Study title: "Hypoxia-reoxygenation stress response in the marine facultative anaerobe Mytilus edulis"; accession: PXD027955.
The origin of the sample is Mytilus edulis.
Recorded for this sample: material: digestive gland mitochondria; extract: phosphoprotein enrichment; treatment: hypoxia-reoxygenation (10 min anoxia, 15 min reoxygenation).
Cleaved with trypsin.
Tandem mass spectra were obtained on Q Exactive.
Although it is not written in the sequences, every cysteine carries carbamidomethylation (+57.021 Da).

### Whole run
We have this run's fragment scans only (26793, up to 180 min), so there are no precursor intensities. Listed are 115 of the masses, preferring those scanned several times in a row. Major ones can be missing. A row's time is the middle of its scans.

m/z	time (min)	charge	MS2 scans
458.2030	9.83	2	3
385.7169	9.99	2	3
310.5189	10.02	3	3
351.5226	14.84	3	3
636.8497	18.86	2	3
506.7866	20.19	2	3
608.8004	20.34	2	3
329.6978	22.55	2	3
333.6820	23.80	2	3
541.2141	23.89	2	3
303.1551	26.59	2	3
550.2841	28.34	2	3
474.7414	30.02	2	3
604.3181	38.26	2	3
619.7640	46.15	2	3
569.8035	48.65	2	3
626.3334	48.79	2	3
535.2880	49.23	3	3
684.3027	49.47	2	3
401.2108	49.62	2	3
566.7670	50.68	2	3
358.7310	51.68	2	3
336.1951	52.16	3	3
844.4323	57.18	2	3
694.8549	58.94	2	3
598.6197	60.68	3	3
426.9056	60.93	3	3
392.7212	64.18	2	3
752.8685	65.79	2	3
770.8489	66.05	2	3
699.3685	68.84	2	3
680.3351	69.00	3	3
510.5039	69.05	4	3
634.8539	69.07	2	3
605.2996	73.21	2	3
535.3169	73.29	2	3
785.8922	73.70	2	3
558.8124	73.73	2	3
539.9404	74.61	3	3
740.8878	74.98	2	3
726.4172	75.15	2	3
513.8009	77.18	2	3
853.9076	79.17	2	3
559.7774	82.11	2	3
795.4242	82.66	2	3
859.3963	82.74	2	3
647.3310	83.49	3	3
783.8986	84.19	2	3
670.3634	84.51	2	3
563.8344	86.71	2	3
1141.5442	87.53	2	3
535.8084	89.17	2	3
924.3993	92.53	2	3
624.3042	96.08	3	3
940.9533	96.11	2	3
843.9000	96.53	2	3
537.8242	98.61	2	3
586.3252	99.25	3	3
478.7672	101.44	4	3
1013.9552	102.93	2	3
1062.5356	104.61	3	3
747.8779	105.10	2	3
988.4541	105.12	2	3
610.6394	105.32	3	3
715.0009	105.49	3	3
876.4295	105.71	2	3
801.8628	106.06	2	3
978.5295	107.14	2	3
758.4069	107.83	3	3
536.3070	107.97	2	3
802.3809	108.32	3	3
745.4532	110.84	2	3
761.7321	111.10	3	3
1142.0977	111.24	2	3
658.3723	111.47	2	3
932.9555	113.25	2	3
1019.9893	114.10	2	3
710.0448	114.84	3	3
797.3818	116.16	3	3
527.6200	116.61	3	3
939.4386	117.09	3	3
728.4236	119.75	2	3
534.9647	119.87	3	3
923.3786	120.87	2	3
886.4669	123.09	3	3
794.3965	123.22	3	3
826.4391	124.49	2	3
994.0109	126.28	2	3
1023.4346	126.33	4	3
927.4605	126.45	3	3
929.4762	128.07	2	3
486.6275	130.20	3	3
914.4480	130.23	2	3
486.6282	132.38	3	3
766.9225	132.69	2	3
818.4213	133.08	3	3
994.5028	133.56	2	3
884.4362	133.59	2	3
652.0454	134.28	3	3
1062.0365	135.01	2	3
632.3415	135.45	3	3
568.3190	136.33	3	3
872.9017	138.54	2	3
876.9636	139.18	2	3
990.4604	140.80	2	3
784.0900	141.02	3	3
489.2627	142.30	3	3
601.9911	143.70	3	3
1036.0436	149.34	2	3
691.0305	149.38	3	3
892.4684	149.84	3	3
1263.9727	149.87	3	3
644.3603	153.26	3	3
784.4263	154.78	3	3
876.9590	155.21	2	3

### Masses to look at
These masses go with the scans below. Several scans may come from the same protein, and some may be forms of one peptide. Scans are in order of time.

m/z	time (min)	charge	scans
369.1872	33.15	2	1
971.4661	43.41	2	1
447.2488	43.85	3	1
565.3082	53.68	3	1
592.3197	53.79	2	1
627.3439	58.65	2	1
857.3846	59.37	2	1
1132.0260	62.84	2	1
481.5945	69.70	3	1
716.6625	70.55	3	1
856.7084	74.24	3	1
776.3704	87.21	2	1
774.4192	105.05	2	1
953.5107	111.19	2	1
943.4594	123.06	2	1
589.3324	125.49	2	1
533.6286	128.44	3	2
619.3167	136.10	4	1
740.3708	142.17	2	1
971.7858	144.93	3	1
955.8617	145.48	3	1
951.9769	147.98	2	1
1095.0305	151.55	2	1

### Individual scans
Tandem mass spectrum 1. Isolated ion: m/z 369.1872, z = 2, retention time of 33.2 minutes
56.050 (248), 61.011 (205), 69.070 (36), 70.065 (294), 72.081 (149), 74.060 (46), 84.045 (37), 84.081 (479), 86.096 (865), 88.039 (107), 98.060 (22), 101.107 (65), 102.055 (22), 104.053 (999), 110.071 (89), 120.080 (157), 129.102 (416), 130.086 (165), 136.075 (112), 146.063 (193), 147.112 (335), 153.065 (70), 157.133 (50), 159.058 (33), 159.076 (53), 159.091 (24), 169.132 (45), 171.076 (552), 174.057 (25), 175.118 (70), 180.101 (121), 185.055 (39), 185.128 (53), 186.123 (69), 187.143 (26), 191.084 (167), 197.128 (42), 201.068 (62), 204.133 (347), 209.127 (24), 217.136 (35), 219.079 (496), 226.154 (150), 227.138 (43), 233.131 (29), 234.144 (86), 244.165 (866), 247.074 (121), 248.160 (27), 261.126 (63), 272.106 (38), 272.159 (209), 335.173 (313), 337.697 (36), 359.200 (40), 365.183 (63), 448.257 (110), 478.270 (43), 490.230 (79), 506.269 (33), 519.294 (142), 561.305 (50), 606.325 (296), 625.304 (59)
Top hit: MSALMGK [very high]
Fragment assignments: Imm-K-NH3 at 84.08, Imm-L/I at 86.10, Imm-K at 101.11, Imm-M at 104.05, y(1)-H2O at 129.10, y(1)-NH3 at 130.09, y(1) at 147.11, AL-CO internal at 157.13, SA internal at 159.08, AL internal at 185.13, y(2)-H2O at 186.12, a(2) at 191.08, b(2)-H2O at 201.07, y(2) at 204.13, b(2) at 219.08, b(3)-H2O at 272.11, SAL internal at 272.16, y(3) at 335.17, y(4) at 448.26, y(5) at 519.29, y(6) at 606.33

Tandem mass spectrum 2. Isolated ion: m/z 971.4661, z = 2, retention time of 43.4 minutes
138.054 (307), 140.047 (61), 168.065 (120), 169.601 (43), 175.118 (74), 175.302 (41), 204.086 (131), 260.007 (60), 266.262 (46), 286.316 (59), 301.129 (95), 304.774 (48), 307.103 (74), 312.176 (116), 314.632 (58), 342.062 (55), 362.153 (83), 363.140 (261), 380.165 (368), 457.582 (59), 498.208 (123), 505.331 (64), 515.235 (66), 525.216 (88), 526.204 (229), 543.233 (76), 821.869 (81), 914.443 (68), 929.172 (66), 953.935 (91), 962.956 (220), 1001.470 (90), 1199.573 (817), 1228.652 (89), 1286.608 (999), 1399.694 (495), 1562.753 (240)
Top hit: QNHYISPTSPVNYEHR [very high]
Fragment assignments: y(1) at 175.12, HY internal at 301.13, y(2) at 312.18, b(3)-H2O at 362.15, b(3)-NH3 at 363.14, b(3) at 380.17, a(4) at 515.24, b(4)-H2O at 525.22, b(4)-NH3 at 526.20, b(4) at 543.23, y(7) at 914.44, y(8) at 1001.47, y(10) at 1199.57, y(11) at 1286.61, y(12) at 1399.69, y(13) at 1562.75

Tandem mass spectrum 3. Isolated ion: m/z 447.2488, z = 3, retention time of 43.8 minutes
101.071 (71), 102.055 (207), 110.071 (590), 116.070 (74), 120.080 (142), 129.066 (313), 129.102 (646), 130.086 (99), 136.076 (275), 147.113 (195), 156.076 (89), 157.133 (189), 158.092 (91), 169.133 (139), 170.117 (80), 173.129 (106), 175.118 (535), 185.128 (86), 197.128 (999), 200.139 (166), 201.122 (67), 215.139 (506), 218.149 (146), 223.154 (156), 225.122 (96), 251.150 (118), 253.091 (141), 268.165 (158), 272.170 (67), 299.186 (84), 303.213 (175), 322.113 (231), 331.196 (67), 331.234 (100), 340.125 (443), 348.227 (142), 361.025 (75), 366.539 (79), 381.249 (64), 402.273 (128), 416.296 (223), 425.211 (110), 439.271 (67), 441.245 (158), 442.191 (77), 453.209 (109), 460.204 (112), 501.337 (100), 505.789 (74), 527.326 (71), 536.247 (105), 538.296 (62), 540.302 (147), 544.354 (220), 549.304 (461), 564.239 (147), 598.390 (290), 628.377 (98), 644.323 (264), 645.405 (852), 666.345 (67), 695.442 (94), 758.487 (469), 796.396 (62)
Top hit: EISDHITQLKR [very high]
Fragment assignments: Imm-Q at 101.07, a(1) at 102.06, Imm-H at 110.07, y(1)-NH3 at 158.09, IS-CO internal at 173.13, y(1) at 175.12, y(3)-NH3(2+) at 200.14, IS internal at 201.12, a(2) at 215.14, HI-CO internal at 223.15, b(2)-H2O at 225.12, HI internal at 251.15, DH internal at 253.09, y(2) at 303.21, SDH-H2O internal at 322.11, SDH internal at 340.13, y(9)(3+) at 366.54, y(3) at 416.30, y(7)-H2O(2+) at 439.27, precursor-H2O(3+) at 441.25, ISDH internal at 453.21, y(8)(2+) at 505.79, y(4)-NH3 at 527.33, y(9)-H2O(2+) at 540.30, y(4) at 544.35, y(9)(2+) at 549.30, b(5)-H2O at 564.24, y(5)-NH3 at 628.38, y(5) at 645.41, y(6) at 758.49

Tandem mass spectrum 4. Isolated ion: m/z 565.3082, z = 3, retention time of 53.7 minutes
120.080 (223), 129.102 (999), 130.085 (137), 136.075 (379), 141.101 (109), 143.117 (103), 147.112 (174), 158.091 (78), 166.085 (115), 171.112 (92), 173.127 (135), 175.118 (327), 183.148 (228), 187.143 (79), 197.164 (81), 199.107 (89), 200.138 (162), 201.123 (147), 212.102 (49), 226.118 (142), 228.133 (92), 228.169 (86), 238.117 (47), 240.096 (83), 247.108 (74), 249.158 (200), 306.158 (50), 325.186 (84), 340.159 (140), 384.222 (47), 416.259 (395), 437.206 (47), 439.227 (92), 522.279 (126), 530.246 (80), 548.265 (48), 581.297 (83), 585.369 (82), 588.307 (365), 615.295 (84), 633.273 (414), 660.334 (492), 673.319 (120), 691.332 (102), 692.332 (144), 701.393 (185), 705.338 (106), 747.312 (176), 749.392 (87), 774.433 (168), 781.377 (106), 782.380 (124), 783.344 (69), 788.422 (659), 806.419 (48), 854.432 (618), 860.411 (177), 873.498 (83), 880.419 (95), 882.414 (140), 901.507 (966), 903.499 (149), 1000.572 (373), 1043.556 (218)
Top hit: VPQNPIPSAKPPTMSK isolated at M+2 [moderate]; or VPQN(+0.98)PIPSAKPPTMSK isolated at M+1 [very low]
Fragment assignments (top candidate): y(1)-H2O at 129.10, y(1)-NH3 at 130.09, y(1) at 147.11, b(3) at 325.19, b(4) at 439.23, y(10)(2+) at 522.28, y(6) at 660.33, y(7) at 788.42, y(10) at 1043.56

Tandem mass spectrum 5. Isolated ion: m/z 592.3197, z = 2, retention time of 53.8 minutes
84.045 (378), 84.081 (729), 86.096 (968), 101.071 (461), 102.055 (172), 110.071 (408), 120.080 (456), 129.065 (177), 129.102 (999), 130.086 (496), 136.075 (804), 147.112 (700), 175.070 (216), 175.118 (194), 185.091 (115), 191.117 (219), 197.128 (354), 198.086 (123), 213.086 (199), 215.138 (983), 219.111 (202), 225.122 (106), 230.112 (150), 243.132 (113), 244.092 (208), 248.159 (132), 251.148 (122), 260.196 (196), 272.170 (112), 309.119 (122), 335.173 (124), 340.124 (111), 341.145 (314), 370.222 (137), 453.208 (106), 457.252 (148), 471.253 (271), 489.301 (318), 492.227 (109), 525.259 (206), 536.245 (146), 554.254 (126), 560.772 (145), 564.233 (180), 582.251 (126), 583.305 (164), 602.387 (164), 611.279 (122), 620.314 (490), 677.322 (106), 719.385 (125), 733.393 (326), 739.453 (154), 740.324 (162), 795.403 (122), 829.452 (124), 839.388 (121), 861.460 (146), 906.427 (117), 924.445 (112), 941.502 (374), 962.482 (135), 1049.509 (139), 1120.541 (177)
Compared with scan 3, this peptide measures about 156.10 Da lighter. Moved by the same mass, divided by the ion's charge: that scan's y(2) to 147.11 (y(1) here), y(3) to 260.20 (y(2) here), y(5) to 489.30 (y(4) here), y(6) to 602.39 (y(5) here), y(9)(2+) to 471.25 (y(8)(2+) here).
Top hit: EISDHITQLK [very high]
Fragment assignments: Imm-E-H2O at 84.05, Imm-K-NH3 at 84.08, Imm-L/I at 86.10, Imm-Q at 101.07, a(1) at 102.06, Imm-H at 110.07, y(1)-H2O at 129.10, y(1)-NH3 at 130.09, y(1) at 147.11, a(2) at 215.14, b(2)-H2O at 225.12, b(2) at 243.13, y(2) at 260.20, SDH internal at 340.12, y(6)(2+) at 370.22, ISDH internal at 453.21, y(8)(2+) at 471.25, y(4) at 489.30, a(5) at 554.25, b(5)-H2O at 564.23, b(5) at 582.25, precursor-H2O(2+) at 583.31, y(5) at 602.39, b(6)-H2O at 677.32, y(6) at 739.45, b(8)-H2O at 906.43, b(8) at 924.45, y(8) at 941.50

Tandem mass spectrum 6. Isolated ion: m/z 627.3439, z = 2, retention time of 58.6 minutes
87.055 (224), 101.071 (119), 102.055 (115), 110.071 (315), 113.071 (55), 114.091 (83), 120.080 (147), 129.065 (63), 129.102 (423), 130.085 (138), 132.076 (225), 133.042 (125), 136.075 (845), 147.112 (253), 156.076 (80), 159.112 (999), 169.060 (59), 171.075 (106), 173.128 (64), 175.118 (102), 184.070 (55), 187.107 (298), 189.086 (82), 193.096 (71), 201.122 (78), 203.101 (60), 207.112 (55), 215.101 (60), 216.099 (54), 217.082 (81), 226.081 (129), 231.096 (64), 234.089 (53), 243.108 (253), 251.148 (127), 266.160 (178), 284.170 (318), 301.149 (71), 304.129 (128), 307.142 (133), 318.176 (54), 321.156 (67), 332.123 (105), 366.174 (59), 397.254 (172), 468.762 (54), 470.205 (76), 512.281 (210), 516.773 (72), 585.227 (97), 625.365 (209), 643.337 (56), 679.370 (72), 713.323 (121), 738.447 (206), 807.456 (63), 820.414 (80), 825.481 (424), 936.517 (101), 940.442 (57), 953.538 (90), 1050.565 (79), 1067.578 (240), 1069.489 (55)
Top hit: SVNQSLLDLHK [very high]
Fragment assignments: Imm-N at 87.06, Imm-Q at 101.07, Imm-H at 110.07, y(1)-H2O at 129.10, y(1)-NH3 at 130.09, y(1) at 147.11, a(2) at 159.11, SL-CO internal at 173.13, b(2) at 187.11, SL internal at 201.12, QS internal at 216.10, NQ internal at 243.11, LH internal at 251.15, y(2)-H2O at 266.16, y(2) at 284.17, b(3) at 301.15, DLH internal at 366.17, y(3) at 397.25, y(8)-NH3(2+) at 468.76, y(4) at 512.28, y(5) at 625.37, y(6) at 738.45, y(7) at 825.48, y(8)-NH3 at 936.52, y(8) at 953.54, y(9) at 1067.58

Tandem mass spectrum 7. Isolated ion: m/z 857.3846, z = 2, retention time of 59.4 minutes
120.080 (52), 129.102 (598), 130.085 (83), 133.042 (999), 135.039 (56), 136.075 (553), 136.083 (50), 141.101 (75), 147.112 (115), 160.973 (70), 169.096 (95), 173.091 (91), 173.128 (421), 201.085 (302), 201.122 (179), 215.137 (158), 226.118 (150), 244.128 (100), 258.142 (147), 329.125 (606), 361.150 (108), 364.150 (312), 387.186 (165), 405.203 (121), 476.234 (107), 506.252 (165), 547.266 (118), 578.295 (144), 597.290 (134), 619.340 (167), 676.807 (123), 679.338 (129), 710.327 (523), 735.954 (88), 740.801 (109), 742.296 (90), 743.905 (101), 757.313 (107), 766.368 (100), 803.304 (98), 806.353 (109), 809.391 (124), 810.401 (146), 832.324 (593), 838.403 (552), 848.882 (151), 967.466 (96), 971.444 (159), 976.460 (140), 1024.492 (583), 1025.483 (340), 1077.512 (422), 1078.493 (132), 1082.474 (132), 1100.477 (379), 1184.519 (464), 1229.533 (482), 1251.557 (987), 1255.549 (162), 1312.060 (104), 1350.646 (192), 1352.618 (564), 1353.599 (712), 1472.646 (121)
Top hit: SICPACGSAVYAAEEK isolated at M+1 [very high]
Fragment assignments: y(1)-H2O at 129.10, y(1)-NH3 at 130.09, Imm-C(cam) at 133.04, Imm-Y at 136.08, y(1) at 147.11, a(2) at 173.13, b(2) at 201.12, y(2)-H2O at 258.14, CPA internal at 329.13, b(3) at 361.15, y(3)-H2O at 387.19, y(3) at 405.20, y(4) at 476.23, y(5) at 547.27, y(13)(2+) at 676.81, y(6) at 710.33, y(7) at 809.39, y(7) isotope at 810.40, y(9) at 967.47, y(10) at 1024.49, y(11) at 1184.52, y(12) at 1255.55, y(13) at 1352.62

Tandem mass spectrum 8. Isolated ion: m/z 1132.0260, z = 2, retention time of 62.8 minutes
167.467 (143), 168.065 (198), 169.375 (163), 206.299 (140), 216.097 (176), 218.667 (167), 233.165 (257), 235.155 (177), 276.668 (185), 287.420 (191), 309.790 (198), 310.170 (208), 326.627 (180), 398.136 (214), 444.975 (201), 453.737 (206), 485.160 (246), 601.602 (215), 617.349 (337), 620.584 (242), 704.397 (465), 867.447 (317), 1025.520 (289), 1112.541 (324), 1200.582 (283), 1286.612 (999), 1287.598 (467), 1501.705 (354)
Top hit: LFSQDGNSQSSSGTYSGSGVVAK [high]
Fragment assignments: a(2) at 233.17, y(7) at 617.35, y(8) at 704.40, y(9) at 867.45, y(11) at 1025.52, y(12) at 1112.54, y(14) at 1286.61, y(16) at 1501.71

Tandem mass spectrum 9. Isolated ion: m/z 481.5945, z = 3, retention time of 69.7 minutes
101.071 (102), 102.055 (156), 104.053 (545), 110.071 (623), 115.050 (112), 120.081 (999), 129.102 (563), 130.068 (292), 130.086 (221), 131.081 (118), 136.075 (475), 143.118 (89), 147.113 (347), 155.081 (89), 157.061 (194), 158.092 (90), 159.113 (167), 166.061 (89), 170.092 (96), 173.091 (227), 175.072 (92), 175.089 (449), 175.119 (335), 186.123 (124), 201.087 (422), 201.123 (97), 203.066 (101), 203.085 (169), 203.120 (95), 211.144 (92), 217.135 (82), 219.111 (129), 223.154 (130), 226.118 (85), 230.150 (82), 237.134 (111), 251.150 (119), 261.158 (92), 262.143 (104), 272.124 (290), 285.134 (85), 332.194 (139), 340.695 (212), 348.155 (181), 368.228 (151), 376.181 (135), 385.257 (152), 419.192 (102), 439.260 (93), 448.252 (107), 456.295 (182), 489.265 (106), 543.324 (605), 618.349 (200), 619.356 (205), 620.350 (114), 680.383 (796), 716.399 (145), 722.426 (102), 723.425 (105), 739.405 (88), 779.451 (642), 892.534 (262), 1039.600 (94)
Top hit: MAEAFIVHSAPIR isolated at M+1 [very high]
Fragment assignments: Imm-E at 102.06, Imm-M at 104.05, Imm-H at 110.07, Imm-F at 120.08, y(1)-NH3 at 158.09, AE-CO internal at 173.09, a(2) at 175.09, y(1) at 175.12, AE internal at 201.09, b(2) at 203.09, PI internal at 211.14, AF internal at 219.11, VH internal at 237.13, FI internal at 261.16, AEA internal at 272.12, AFI internal at 332.19, y(6)(2+) at 340.70, EAF internal at 348.16, y(3)-NH3 at 368.23, y(3) at 385.26, AEAF internal at 419.19, y(4) at 456.30, y(5) at 543.32, y(11)(2+) at 620.35, y(6) at 680.38, y(7) at 779.45, y(8) at 892.53, y(9) at 1039.60

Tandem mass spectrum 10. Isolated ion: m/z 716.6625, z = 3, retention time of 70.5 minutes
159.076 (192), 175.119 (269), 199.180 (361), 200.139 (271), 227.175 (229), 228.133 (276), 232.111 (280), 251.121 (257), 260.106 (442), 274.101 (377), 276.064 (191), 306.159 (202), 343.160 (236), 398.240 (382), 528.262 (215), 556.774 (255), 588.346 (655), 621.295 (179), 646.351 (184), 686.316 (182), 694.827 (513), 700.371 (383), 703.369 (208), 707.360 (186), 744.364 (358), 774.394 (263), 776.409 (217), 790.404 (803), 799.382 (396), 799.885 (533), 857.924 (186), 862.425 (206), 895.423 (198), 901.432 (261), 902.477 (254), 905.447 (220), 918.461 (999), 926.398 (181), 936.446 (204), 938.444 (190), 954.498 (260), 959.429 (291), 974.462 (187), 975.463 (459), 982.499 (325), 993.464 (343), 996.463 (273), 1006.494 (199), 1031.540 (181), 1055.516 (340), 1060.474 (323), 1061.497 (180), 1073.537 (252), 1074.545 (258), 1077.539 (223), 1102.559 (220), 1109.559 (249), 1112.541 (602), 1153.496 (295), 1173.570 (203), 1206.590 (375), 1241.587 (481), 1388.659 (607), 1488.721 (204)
Top hit: unidentified

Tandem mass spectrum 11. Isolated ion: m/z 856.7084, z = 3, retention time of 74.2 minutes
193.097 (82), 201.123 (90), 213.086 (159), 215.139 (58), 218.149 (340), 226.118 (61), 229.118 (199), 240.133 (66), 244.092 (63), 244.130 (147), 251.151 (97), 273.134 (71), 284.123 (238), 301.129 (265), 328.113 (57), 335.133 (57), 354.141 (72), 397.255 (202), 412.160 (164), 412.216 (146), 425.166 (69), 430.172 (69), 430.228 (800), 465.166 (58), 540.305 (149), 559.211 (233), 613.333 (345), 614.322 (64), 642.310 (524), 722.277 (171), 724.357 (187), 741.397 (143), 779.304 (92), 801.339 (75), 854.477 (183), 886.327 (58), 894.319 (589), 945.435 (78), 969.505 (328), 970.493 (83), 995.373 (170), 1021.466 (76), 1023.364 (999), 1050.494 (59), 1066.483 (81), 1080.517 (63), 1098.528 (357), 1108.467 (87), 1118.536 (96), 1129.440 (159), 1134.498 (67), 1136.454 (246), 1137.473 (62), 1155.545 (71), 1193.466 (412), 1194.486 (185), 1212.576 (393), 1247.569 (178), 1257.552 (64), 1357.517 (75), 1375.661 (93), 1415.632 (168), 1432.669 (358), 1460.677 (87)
Top hit: HYEEYGDEIGYNEDLQSEHIK [very high]
Fragment assignments: DL-CO internal at 201.12, DL internal at 229.12, NE internal at 244.09, HI internal at 251.15, a(2) at 273.13, b(2) at 301.13, GYN internal at 335.13, SEH internal at 354.14, y(3) at 397.26, b(3)-H2O at 412.16, b(3) at 430.17, b(4) at 559.21, y(5) at 613.33, b(5) at 722.28, y(6)-NH3 at 724.36, y(6) at 741.40, b(6) at 779.30, y(7) at 854.48, b(7) at 894.32, y(8) at 969.51, a(8) at 995.37, b(8) at 1023.36, y(9)-H2O at 1080.52, y(9) at 1098.53, y(19)(2+) at 1134.50, b(9) at 1136.45, b(10) at 1193.47, y(10) at 1212.58, y(11) at 1375.66, y(12)-NH3 at 1415.63, y(12) at 1432.67

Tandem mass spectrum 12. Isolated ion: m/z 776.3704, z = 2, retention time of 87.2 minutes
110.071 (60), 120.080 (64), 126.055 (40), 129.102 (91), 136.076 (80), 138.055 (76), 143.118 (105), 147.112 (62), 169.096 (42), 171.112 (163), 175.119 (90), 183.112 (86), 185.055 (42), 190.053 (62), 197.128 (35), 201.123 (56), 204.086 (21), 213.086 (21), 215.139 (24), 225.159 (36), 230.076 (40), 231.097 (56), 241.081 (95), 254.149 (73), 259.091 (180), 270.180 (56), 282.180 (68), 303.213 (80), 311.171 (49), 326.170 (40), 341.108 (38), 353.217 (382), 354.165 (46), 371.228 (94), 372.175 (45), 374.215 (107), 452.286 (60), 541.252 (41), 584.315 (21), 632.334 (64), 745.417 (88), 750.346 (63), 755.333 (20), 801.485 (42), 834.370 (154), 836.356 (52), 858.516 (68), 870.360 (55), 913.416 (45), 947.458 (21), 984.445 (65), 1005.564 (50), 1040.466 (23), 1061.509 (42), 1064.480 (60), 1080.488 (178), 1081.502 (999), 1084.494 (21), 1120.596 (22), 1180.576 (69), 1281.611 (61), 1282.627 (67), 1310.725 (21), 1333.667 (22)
Top hit: DNSDDFLIVDDKR [high]
Fragment assignments: Imm-F at 120.08, y(1) at 175.12, b(2) at 230.08, y(2) at 303.21, y(5) at 632.33, y(6) at 745.42, y(8) at 1005.56, y(9) at 1120.60

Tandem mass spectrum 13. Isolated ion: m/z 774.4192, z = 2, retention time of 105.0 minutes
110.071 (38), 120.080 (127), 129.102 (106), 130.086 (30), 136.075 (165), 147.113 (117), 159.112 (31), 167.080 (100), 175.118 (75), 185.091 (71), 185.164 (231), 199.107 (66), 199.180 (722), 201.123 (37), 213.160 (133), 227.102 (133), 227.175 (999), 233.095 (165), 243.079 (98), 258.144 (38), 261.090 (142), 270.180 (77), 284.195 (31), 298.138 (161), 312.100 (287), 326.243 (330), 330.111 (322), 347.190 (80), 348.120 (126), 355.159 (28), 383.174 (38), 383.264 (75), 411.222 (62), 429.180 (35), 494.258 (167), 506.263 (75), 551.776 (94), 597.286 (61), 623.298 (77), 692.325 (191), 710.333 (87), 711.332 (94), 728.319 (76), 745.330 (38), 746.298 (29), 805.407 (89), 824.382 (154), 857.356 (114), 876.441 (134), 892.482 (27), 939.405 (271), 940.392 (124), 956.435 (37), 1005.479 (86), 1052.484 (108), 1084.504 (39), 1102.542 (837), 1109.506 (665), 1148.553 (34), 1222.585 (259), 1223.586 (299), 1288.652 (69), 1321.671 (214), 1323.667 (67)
Top hit: IIVIGIDNSEFAEK [very high]
Fragment assignments: Imm-F at 120.08, y(1)-H2O at 129.10, y(1)-NH3 at 130.09, y(1) at 147.11, IV-CO internal at 185.16, a(2) at 199.18, IV internal at 213.16, b(2) at 227.18, y(2)-H2O at 258.14, VIG internal at 270.18, IGI internal at 284.20, b(3) at 326.24, y(3) at 347.19, IVIG internal at 383.26, y(4) at 494.26, y(5) at 623.30, y(6)-H2O at 692.33, y(6) at 710.33, y(7) at 824.38, y(8) at 939.41, y(9) at 1052.48, y(10) at 1109.51, y(11) at 1222.59, y(11) isotope at 1223.59, y(12) at 1321.67
Looks chimeric with: EMSVPEAIGEMEVK [z=2] - b(2) at 261.09, b(3) at 348.12, y(4) at 506.26, y(7) at 805.41, y(8) at 876.44, y(10) at 1102.54

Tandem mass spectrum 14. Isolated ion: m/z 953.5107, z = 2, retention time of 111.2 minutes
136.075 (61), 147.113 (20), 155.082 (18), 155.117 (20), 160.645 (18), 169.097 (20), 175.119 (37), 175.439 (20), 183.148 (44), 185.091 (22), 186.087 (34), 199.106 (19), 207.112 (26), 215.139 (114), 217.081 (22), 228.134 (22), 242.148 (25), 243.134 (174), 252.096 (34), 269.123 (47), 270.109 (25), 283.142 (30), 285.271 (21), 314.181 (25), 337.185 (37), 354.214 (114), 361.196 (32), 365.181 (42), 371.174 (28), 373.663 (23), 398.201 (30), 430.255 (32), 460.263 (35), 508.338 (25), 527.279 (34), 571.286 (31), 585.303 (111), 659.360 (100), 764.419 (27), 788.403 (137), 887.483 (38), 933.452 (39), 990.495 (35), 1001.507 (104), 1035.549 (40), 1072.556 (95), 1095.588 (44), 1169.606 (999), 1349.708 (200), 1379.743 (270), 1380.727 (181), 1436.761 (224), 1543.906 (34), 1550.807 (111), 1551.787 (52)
Top hit: IEINGPLPANVEAQVWR [very high]
Fragment assignments: GP internal at 155.08, PA internal at 169.10, y(1) at 175.12, AN internal at 186.09, a(2) at 215.14, IN internal at 228.13, b(2) at 243.13, NGP internal at 269.12, PAN internal at 283.14, y(2) at 361.20, y(3) at 460.26, b(5) at 527.28, y(10)(2+) at 585.30, y(5) at 659.36, y(6) at 788.40, y(7) at 887.48, y(8) at 1001.51, y(9) at 1072.56, y(10) at 1169.61, y(12) at 1379.74, y(13) at 1436.76, y(14) at 1550.81

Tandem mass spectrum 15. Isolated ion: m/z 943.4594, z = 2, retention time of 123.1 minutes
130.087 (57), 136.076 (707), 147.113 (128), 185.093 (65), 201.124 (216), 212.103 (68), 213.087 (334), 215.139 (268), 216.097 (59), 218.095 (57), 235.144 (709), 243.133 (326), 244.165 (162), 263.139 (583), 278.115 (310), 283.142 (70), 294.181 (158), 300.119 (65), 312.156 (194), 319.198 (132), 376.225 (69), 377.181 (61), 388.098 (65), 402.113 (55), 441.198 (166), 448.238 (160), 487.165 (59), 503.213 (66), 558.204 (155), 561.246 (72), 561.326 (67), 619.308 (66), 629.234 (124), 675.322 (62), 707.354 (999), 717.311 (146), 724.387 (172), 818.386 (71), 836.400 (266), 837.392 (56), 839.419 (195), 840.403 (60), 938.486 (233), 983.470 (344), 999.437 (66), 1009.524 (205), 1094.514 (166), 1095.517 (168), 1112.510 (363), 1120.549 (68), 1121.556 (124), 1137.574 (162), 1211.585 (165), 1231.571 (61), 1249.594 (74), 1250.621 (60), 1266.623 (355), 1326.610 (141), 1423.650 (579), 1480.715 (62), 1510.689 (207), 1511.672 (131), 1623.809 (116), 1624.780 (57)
Top hit: YVLSPDVEFEPNAMFK [very high]
Fragment assignments: y(1)-NH3 at 130.09, Imm-Y at 136.08, y(1) at 147.11, SP internal at 185.09, LS internal at 201.12, PN internal at 212.10, PD internal at 213.09, a(2) at 235.14, b(2) at 263.14, PNA internal at 283.14, y(2) at 294.18, SPD internal at 300.12, PDV internal at 312.16, b(3) at 376.23, PDVE internal at 441.20, EFEP internal at 503.21, PNAMF internal at 561.25, y(6) at 707.35, PDVEFE internal at 717.31, y(7)-H2O at 818.39, y(7) at 836.40, y(8) at 983.47, y(9) at 1112.51, y(10) at 1211.59, y(11) at 1326.61, y(12) at 1423.65, y(13) at 1510.69

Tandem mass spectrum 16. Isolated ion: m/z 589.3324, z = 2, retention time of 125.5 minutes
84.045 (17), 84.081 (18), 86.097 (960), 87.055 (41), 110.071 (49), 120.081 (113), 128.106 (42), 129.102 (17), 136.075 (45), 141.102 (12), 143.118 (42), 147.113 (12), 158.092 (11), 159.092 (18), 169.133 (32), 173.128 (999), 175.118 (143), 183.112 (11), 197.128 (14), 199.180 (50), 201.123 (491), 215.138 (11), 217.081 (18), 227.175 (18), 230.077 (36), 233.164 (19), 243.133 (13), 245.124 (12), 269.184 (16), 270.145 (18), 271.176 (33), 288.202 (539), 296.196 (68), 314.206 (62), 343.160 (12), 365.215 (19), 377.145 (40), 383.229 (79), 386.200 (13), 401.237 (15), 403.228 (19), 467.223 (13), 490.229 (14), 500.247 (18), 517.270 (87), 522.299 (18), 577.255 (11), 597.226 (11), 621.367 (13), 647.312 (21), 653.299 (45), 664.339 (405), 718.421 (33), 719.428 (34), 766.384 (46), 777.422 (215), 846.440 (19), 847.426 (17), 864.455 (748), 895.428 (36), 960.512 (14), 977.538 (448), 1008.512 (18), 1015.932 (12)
Top hit: SIISLFNDLR [very high]
Fragment assignments: Imm-L/I at 86.10, Imm-N at 87.06, Imm-F at 120.08, y(1)-NH3 at 158.09, a(2) at 173.13, y(1) at 175.12, b(2)-H2O at 183.11, II-CO internal at 199.18, b(2) at 201.12, II internal at 227.18, ND internal at 230.08, y(2)-NH3 at 271.18, y(2) at 288.20, b(3)-H2O at 296.20, b(3) at 314.21, NDL internal at 343.16, FND internal at 377.15, b(4)-H2O at 383.23, y(3)-NH3 at 386.20, b(4) at 401.24, y(3) at 403.23, LFND internal at 490.23, y(4)-NH3 at 500.25, y(4) at 517.27, y(5)-NH3 at 647.31, y(5) at 664.34, y(6) at 777.42, y(7)-H2O at 846.44, y(7)-NH3 at 847.43, y(7) at 864.46, y(8)-NH3 at 960.51, y(8) at 977.54

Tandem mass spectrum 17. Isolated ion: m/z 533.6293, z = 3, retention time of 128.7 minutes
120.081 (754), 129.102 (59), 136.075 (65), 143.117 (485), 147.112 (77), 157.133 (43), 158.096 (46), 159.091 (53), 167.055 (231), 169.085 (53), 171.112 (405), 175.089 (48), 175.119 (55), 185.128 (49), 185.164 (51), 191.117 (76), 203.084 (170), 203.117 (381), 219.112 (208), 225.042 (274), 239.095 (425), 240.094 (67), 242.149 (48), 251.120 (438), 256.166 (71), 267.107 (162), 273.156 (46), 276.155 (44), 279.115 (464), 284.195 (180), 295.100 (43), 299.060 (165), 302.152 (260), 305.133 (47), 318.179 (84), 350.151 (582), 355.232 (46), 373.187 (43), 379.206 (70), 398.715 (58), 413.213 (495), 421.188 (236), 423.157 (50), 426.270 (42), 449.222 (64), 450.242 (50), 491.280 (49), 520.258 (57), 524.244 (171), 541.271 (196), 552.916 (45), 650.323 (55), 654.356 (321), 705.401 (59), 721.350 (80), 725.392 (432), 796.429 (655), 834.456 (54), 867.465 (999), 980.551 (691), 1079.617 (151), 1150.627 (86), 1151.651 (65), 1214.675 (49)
Top hit: VAFMAVLAAALQHEK [very high]
Fragment assignments: Imm-F at 120.08, y(1)-H2O at 129.10, a(2) at 143.12, y(1) at 147.11, LA-CO internal at 157.13, b(2) at 171.11, MA-CO internal at 175.09, LA internal at 185.13, AF-CO internal at 191.12, MA internal at 203.08, AF internal at 219.11, LQ internal at 242.15, FM-CO internal at 251.12, LAA internal at 256.17, HE internal at 267.11, y(2) at 276.16, FM internal at 279.12, AVL internal at 284.20, MAV internal at 302.15, b(3) at 318.18, AFM internal at 350.15, AVLA internal at 355.23, LQH internal at 379.21, y(7)(2+) at 398.72, y(3) at 413.21, AFMA internal at 421.19, b(4) at 449.22, ALQH internal at 450.24, b(5) at 520.26, y(4)-NH3 at 524.24, y(4) at 541.27, y(5) at 654.36, y(6) at 725.39, y(7) at 796.43, y(8) at 867.47, y(9) at 980.55, y(10) at 1079.62

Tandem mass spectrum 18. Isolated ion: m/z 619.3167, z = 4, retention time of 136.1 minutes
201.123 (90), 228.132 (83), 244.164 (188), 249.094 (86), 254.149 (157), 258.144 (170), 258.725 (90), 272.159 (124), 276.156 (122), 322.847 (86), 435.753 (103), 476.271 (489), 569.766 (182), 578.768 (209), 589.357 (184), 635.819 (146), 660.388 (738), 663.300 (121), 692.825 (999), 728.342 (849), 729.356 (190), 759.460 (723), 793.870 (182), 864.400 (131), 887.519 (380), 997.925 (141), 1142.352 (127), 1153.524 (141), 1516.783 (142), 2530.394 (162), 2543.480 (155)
Top hit: KPDRDEWGTALDAMQVALSLEK isolated at M+1 [high]
Fragment assignments: LS internal at 201.12, QV internal at 228.13, ALS-H2O internal at 254.15, y(2)-H2O at 258.14, ALS internal at 272.16, y(2) at 276.16, y(8)-NH3(2+) at 435.75, y(4) at 476.27, b(10)-H2O(2+) at 569.77, b(10)(2+) at 578.77, y(5) at 589.36, y(6) at 660.39, b(12)(2+) at 692.83, b(13)(2+) at 728.34, y(7) at 759.46, b(14)(2+) at 793.87, y(8) at 887.52

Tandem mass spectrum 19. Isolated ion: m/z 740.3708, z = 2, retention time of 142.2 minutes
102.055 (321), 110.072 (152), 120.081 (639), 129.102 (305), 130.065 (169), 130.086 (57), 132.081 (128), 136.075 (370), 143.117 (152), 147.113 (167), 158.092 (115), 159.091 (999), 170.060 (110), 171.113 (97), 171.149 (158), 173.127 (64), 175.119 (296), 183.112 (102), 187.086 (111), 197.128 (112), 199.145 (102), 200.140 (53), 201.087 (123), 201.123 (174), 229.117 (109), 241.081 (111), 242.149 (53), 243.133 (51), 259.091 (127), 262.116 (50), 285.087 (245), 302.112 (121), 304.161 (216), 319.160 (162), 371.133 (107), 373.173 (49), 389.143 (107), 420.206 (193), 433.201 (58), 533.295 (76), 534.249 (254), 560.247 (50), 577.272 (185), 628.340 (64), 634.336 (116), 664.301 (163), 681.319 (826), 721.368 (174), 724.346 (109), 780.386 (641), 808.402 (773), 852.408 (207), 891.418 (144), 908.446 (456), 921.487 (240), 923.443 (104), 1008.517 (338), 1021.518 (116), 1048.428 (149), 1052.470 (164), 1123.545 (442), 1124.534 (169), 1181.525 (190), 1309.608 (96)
Top hit: GLWDSISSTLTGDK [very high]
Fragment assignments: y(1)-H2O at 129.10, y(1)-NH3 at 130.09, a(2) at 143.12, y(1) at 147.11, Imm-W at 159.09, b(2) at 171.11, y(3) at 319.16, WDS-H2O internal at 371.13, WDS internal at 389.14, y(4) at 420.21, y(5) at 533.30, y(6) at 634.34, y(7) at 721.37, y(8) at 808.40, y(9) at 921.49, y(10) at 1008.52, y(11) at 1123.55

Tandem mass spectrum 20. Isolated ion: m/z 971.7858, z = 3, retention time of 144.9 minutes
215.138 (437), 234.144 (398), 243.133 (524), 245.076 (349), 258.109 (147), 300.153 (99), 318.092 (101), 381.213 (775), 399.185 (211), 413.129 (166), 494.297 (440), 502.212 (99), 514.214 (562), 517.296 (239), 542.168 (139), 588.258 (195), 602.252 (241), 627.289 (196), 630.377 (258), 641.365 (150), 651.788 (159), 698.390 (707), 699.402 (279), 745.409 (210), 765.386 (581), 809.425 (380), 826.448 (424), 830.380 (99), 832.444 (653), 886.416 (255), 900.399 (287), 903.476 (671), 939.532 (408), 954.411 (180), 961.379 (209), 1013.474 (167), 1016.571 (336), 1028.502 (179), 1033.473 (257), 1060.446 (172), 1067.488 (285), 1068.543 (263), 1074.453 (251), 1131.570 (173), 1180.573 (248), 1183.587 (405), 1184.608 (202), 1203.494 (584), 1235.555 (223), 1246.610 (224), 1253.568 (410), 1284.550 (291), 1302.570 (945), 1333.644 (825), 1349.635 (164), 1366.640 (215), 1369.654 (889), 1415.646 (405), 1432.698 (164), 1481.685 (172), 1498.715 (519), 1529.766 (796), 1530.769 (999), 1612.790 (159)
Top hit: IEGDGTKEEDEVIEGEDEIQGFIFSK [very high]
Fragment assignments: a(2) at 215.14, y(2) at 234.14, b(2) at 243.13, ED internal at 245.08, b(3) at 300.15, y(3) at 381.21, y(4) at 494.30, KEED internal at 502.21, b(11)(2+) at 602.25, y(5) at 641.37, b(12)(2+) at 651.79, y(6) at 698.39, y(7)-NH3 at 809.43, y(7) at 826.45, b(8) at 830.38, y(8) at 939.53, y(18)-H2O(2+) at 1033.47, b(10) at 1074.45, y(10) at 1183.59, b(11) at 1203.49, b(12)-H2O at 1284.55, b(12) at 1302.57, y(12) at 1369.65, b(13) at 1415.65, y(13)-NH3 at 1481.69, y(13) at 1498.72

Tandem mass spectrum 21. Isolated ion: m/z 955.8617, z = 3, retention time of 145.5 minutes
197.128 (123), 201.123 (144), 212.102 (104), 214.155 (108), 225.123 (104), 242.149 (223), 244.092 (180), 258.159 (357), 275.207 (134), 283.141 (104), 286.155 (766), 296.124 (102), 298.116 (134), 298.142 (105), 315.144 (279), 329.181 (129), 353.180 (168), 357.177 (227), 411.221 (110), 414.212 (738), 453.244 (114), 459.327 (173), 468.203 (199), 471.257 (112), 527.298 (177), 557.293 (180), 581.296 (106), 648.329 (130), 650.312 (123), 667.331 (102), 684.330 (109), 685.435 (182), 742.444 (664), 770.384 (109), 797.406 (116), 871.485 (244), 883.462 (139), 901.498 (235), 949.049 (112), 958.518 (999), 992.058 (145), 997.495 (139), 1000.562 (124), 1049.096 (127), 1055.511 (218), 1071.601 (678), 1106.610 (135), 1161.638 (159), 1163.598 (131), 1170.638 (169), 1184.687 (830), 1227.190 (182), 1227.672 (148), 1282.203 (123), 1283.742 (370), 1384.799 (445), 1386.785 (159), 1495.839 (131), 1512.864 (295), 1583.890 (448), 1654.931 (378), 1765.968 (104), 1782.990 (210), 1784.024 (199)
Top hit: VWQLQDLSLQAAQTVLLSEGPEALKK [very high]
Fragment assignments: LS internal at 201.12, QL-CO internal at 214.16, QL internal at 242.15, QD internal at 244.09, a(2) at 258.16, y(2) at 275.21, b(2) at 286.16, WQ internal at 315.14, SLQ internal at 329.18, LQD internal at 357.18, PEAL internal at 411.22, b(3) at 414.21, y(4) at 459.33, b(4) at 527.30, y(7) at 742.44, b(6) at 770.38, y(8) at 871.49, b(7) at 883.46, y(9) at 958.52, y(19)(2+) at 992.06, y(10) at 1071.60, y(22)-NH3(2+) at 1161.64, y(11) at 1184.69, y(24)-NH3(2+) at 1282.20, y(12) at 1283.74, y(13) at 1384.80, y(14)-NH3 at 1495.84, y(14) at 1512.86, y(15) at 1583.89, y(16) at 1654.93, y(17)-NH3 at 1765.97, y(17) at 1782.99

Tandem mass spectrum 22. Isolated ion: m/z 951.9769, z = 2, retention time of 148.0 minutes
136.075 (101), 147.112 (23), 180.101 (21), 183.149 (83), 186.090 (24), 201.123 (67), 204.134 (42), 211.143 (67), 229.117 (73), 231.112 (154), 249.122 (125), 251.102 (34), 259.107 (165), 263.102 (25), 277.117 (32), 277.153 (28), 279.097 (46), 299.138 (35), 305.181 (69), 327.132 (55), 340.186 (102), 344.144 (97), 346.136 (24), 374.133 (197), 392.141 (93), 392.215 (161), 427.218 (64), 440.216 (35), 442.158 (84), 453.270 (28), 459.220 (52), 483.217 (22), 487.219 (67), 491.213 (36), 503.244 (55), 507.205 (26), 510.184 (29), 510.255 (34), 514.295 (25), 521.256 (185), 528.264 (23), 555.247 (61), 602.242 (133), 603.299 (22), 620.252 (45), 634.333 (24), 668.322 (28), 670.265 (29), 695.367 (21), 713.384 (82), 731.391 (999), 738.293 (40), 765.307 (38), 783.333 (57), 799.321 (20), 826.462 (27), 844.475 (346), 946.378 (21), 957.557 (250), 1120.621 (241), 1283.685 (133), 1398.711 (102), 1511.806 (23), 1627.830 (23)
Top hit: EFDLDYYLLPIESTGK [very high]
Fragment assignments: Imm-Y at 136.08, y(1) at 147.11, LP-CO internal at 183.15, DL-CO internal at 201.12, y(2) at 204.13, LP internal at 211.14, DL internal at 229.12, a(2) at 249.12, DY-CO internal at 251.10, b(2)-H2O at 259.11, FD internal at 263.10, b(2) at 277.12, YL internal at 277.15, DY internal at 279.10, YY-CO internal at 299.14, y(3) at 305.18, YY internal at 327.13, PIE internal at 340.19, DLD internal at 344.14, b(3)-H2O at 374.13, b(3) at 392.14, y(4) at 392.22, PIES internal at 427.22, YYL internal at 440.22, DYY internal at 442.16, LPIE internal at 453.27, b(4)-H2O at 487.22, FDLD internal at 491.21, y(5)-H2O at 503.24, DLDY internal at 507.21, y(5) at 521.26, PIEST internal at 528.26, LDYY internal at 555.25, b(5)-H2O at 602.24, b(5) at 620.25, y(6) at 634.33, y(7)-H2O at 713.38, y(7) at 731.39, b(6)-H2O at 765.31, y(8)-H2O at 826.46, y(8) at 844.48, b(7) at 946.38, y(9) at 957.56, y(10) at 1120.62, y(11) at 1283.69, y(12) at 1398.71, y(13) at 1511.81

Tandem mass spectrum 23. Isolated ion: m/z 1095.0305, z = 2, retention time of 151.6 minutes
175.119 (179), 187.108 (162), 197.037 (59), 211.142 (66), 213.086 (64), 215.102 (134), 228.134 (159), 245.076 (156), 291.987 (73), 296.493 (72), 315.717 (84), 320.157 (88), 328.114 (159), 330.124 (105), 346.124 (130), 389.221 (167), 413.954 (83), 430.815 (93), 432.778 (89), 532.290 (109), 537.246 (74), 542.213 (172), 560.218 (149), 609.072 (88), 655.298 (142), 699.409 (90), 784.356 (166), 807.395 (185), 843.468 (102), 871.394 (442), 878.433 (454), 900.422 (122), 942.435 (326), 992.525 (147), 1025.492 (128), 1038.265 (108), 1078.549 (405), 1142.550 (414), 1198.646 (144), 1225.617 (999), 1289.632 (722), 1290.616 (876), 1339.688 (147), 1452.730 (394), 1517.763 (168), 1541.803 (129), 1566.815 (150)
Top hit: DVDETLNIFSLASGLM(+15.99)YER [very high]
Fragment assignments: y(1) at 175.12, a(2) at 187.11, b(2) at 215.10, DET-H2O internal at 328.11, b(3) at 330.12, DET internal at 346.12, b(5)-H2O at 542.21, b(5) at 560.22, b(6)-H2O at 655.30, y(6) at 784.36, y(7)-CH4SO at 807.40, y(7) at 871.39, y(8)-CH4SO at 878.43, b(8) at 900.42, y(8) at 942.44, y(10)-CH4SO at 1078.55, y(10) at 1142.55, y(11)-CH4SO at 1225.62, y(11) at 1289.63

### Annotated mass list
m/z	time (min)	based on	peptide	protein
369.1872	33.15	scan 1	MSALMGK	Uncharacterized protein (A0A8S3TU63)
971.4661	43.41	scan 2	QNHYISPTSPVNYEHR	Uncharacterized protein (A0A8S3TU63)
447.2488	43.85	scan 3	EISDHITQLKR	Ferritin (A0A8S3RV75)
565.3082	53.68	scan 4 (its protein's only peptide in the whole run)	VPQNPIPSAKPPTMSK isolated at M+2 (uncertain)	Large ribosomal subunit protein uL16m (A0A8S3RL38), if the peptide is right (rests on one peptide)
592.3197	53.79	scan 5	EISDHITQLK	Ferritin (A0A8S3RV75)
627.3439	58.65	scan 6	SVNQSLLDLHK	Ferritin (A0A8S3RV75)
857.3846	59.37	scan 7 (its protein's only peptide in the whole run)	SICPACGSAVYAAEEK isolated at M+1	LIM (rests on one peptide)
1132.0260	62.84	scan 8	LFSQDGNSQSSSGTYSGSGVVAK	ADAMTS13 (A0A8S3V114)
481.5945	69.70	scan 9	MAEAFIVHSAPIR isolated at M+1	HUGT (A0A8S3T7P7)
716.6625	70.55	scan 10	no label	-
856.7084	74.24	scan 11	HYEEYGDEIGYNEDLQSEHIK	Uncharacterized protein (A0A8S3TU63)
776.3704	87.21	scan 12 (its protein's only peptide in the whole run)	DNSDDFLIVDDKR	Uncharacterized protein (A0A8S3T9G0) (rests on one peptide)
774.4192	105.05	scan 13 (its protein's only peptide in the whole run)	IIVIGIDNSEFAEK	UspA domain-containing protein (A0A8S3RL47) (rests on one peptide)
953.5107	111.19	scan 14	IEINGPLPANVEAQVWR	ADAMTS13 (A0A8S3V114)
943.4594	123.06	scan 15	YVLSPDVEFEPNAMFK	HUGT (A0A8S3T7P7)
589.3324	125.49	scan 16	SIISLFNDLR	Uncharacterized protein (A0A8S3TU63)
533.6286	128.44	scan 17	VAFMAVLAAALQHEK	Uncharacterized protein (A0A8S3TU63)
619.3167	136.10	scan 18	KPDRDEWGTALDAMQVALSLEK isolated at M+1	Ferritin (A0A8S3RV75)
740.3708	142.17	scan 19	GLWDSISSTLTGDK	HUGT (A0A8S3T7P7)
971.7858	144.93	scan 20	IEGDGTKEEDEVIEGEDEIQGFIFSK	HUGT (A0A8S3T7P7)
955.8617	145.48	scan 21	VWQLQDLSLQAAQTVLLSEGPEALKK	HUGT (A0A8S3T7P7)
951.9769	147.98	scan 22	EFDLDYYLLPIESTGK	Uncharacterized protein (A0A8S3TU63)
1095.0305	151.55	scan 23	DVDETLNIFSLASGLM(+15.99)YER	HUGT (A0A8S3T7P7)

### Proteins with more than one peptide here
- Scans 1, 2, 11, 16, 17 and 22: 6 peptides of Uncharacterized protein (MEDL_47423, A0A8S3TU63). These scans cover residues 85-94, 190-196, 319-371 and 403-417 of its 459 residues.
- Scans 3, 5, 6 and 18: 4 peptides of Ferritin (MEDL_24772, A0A8S3RV75). These scans cover residues 65-97 and 125-135 of its 168 residues.
- Scans 8 and 14: 2 peptides of ADAMTS13 (MEDL_63004, A0A8S3V114). These scans cover residues 716-738 and 747-763 of its 1588 residues.
- Scans 9, 15, 19, 20, 21 and 23: 6 peptides of HUGT (MEDL_42538, A0A8S3T7P7). These scans cover residues 219-244, 275-300, 471-483, 986-1001, 1176-1189 and 1194-1212 of its 1215 residues.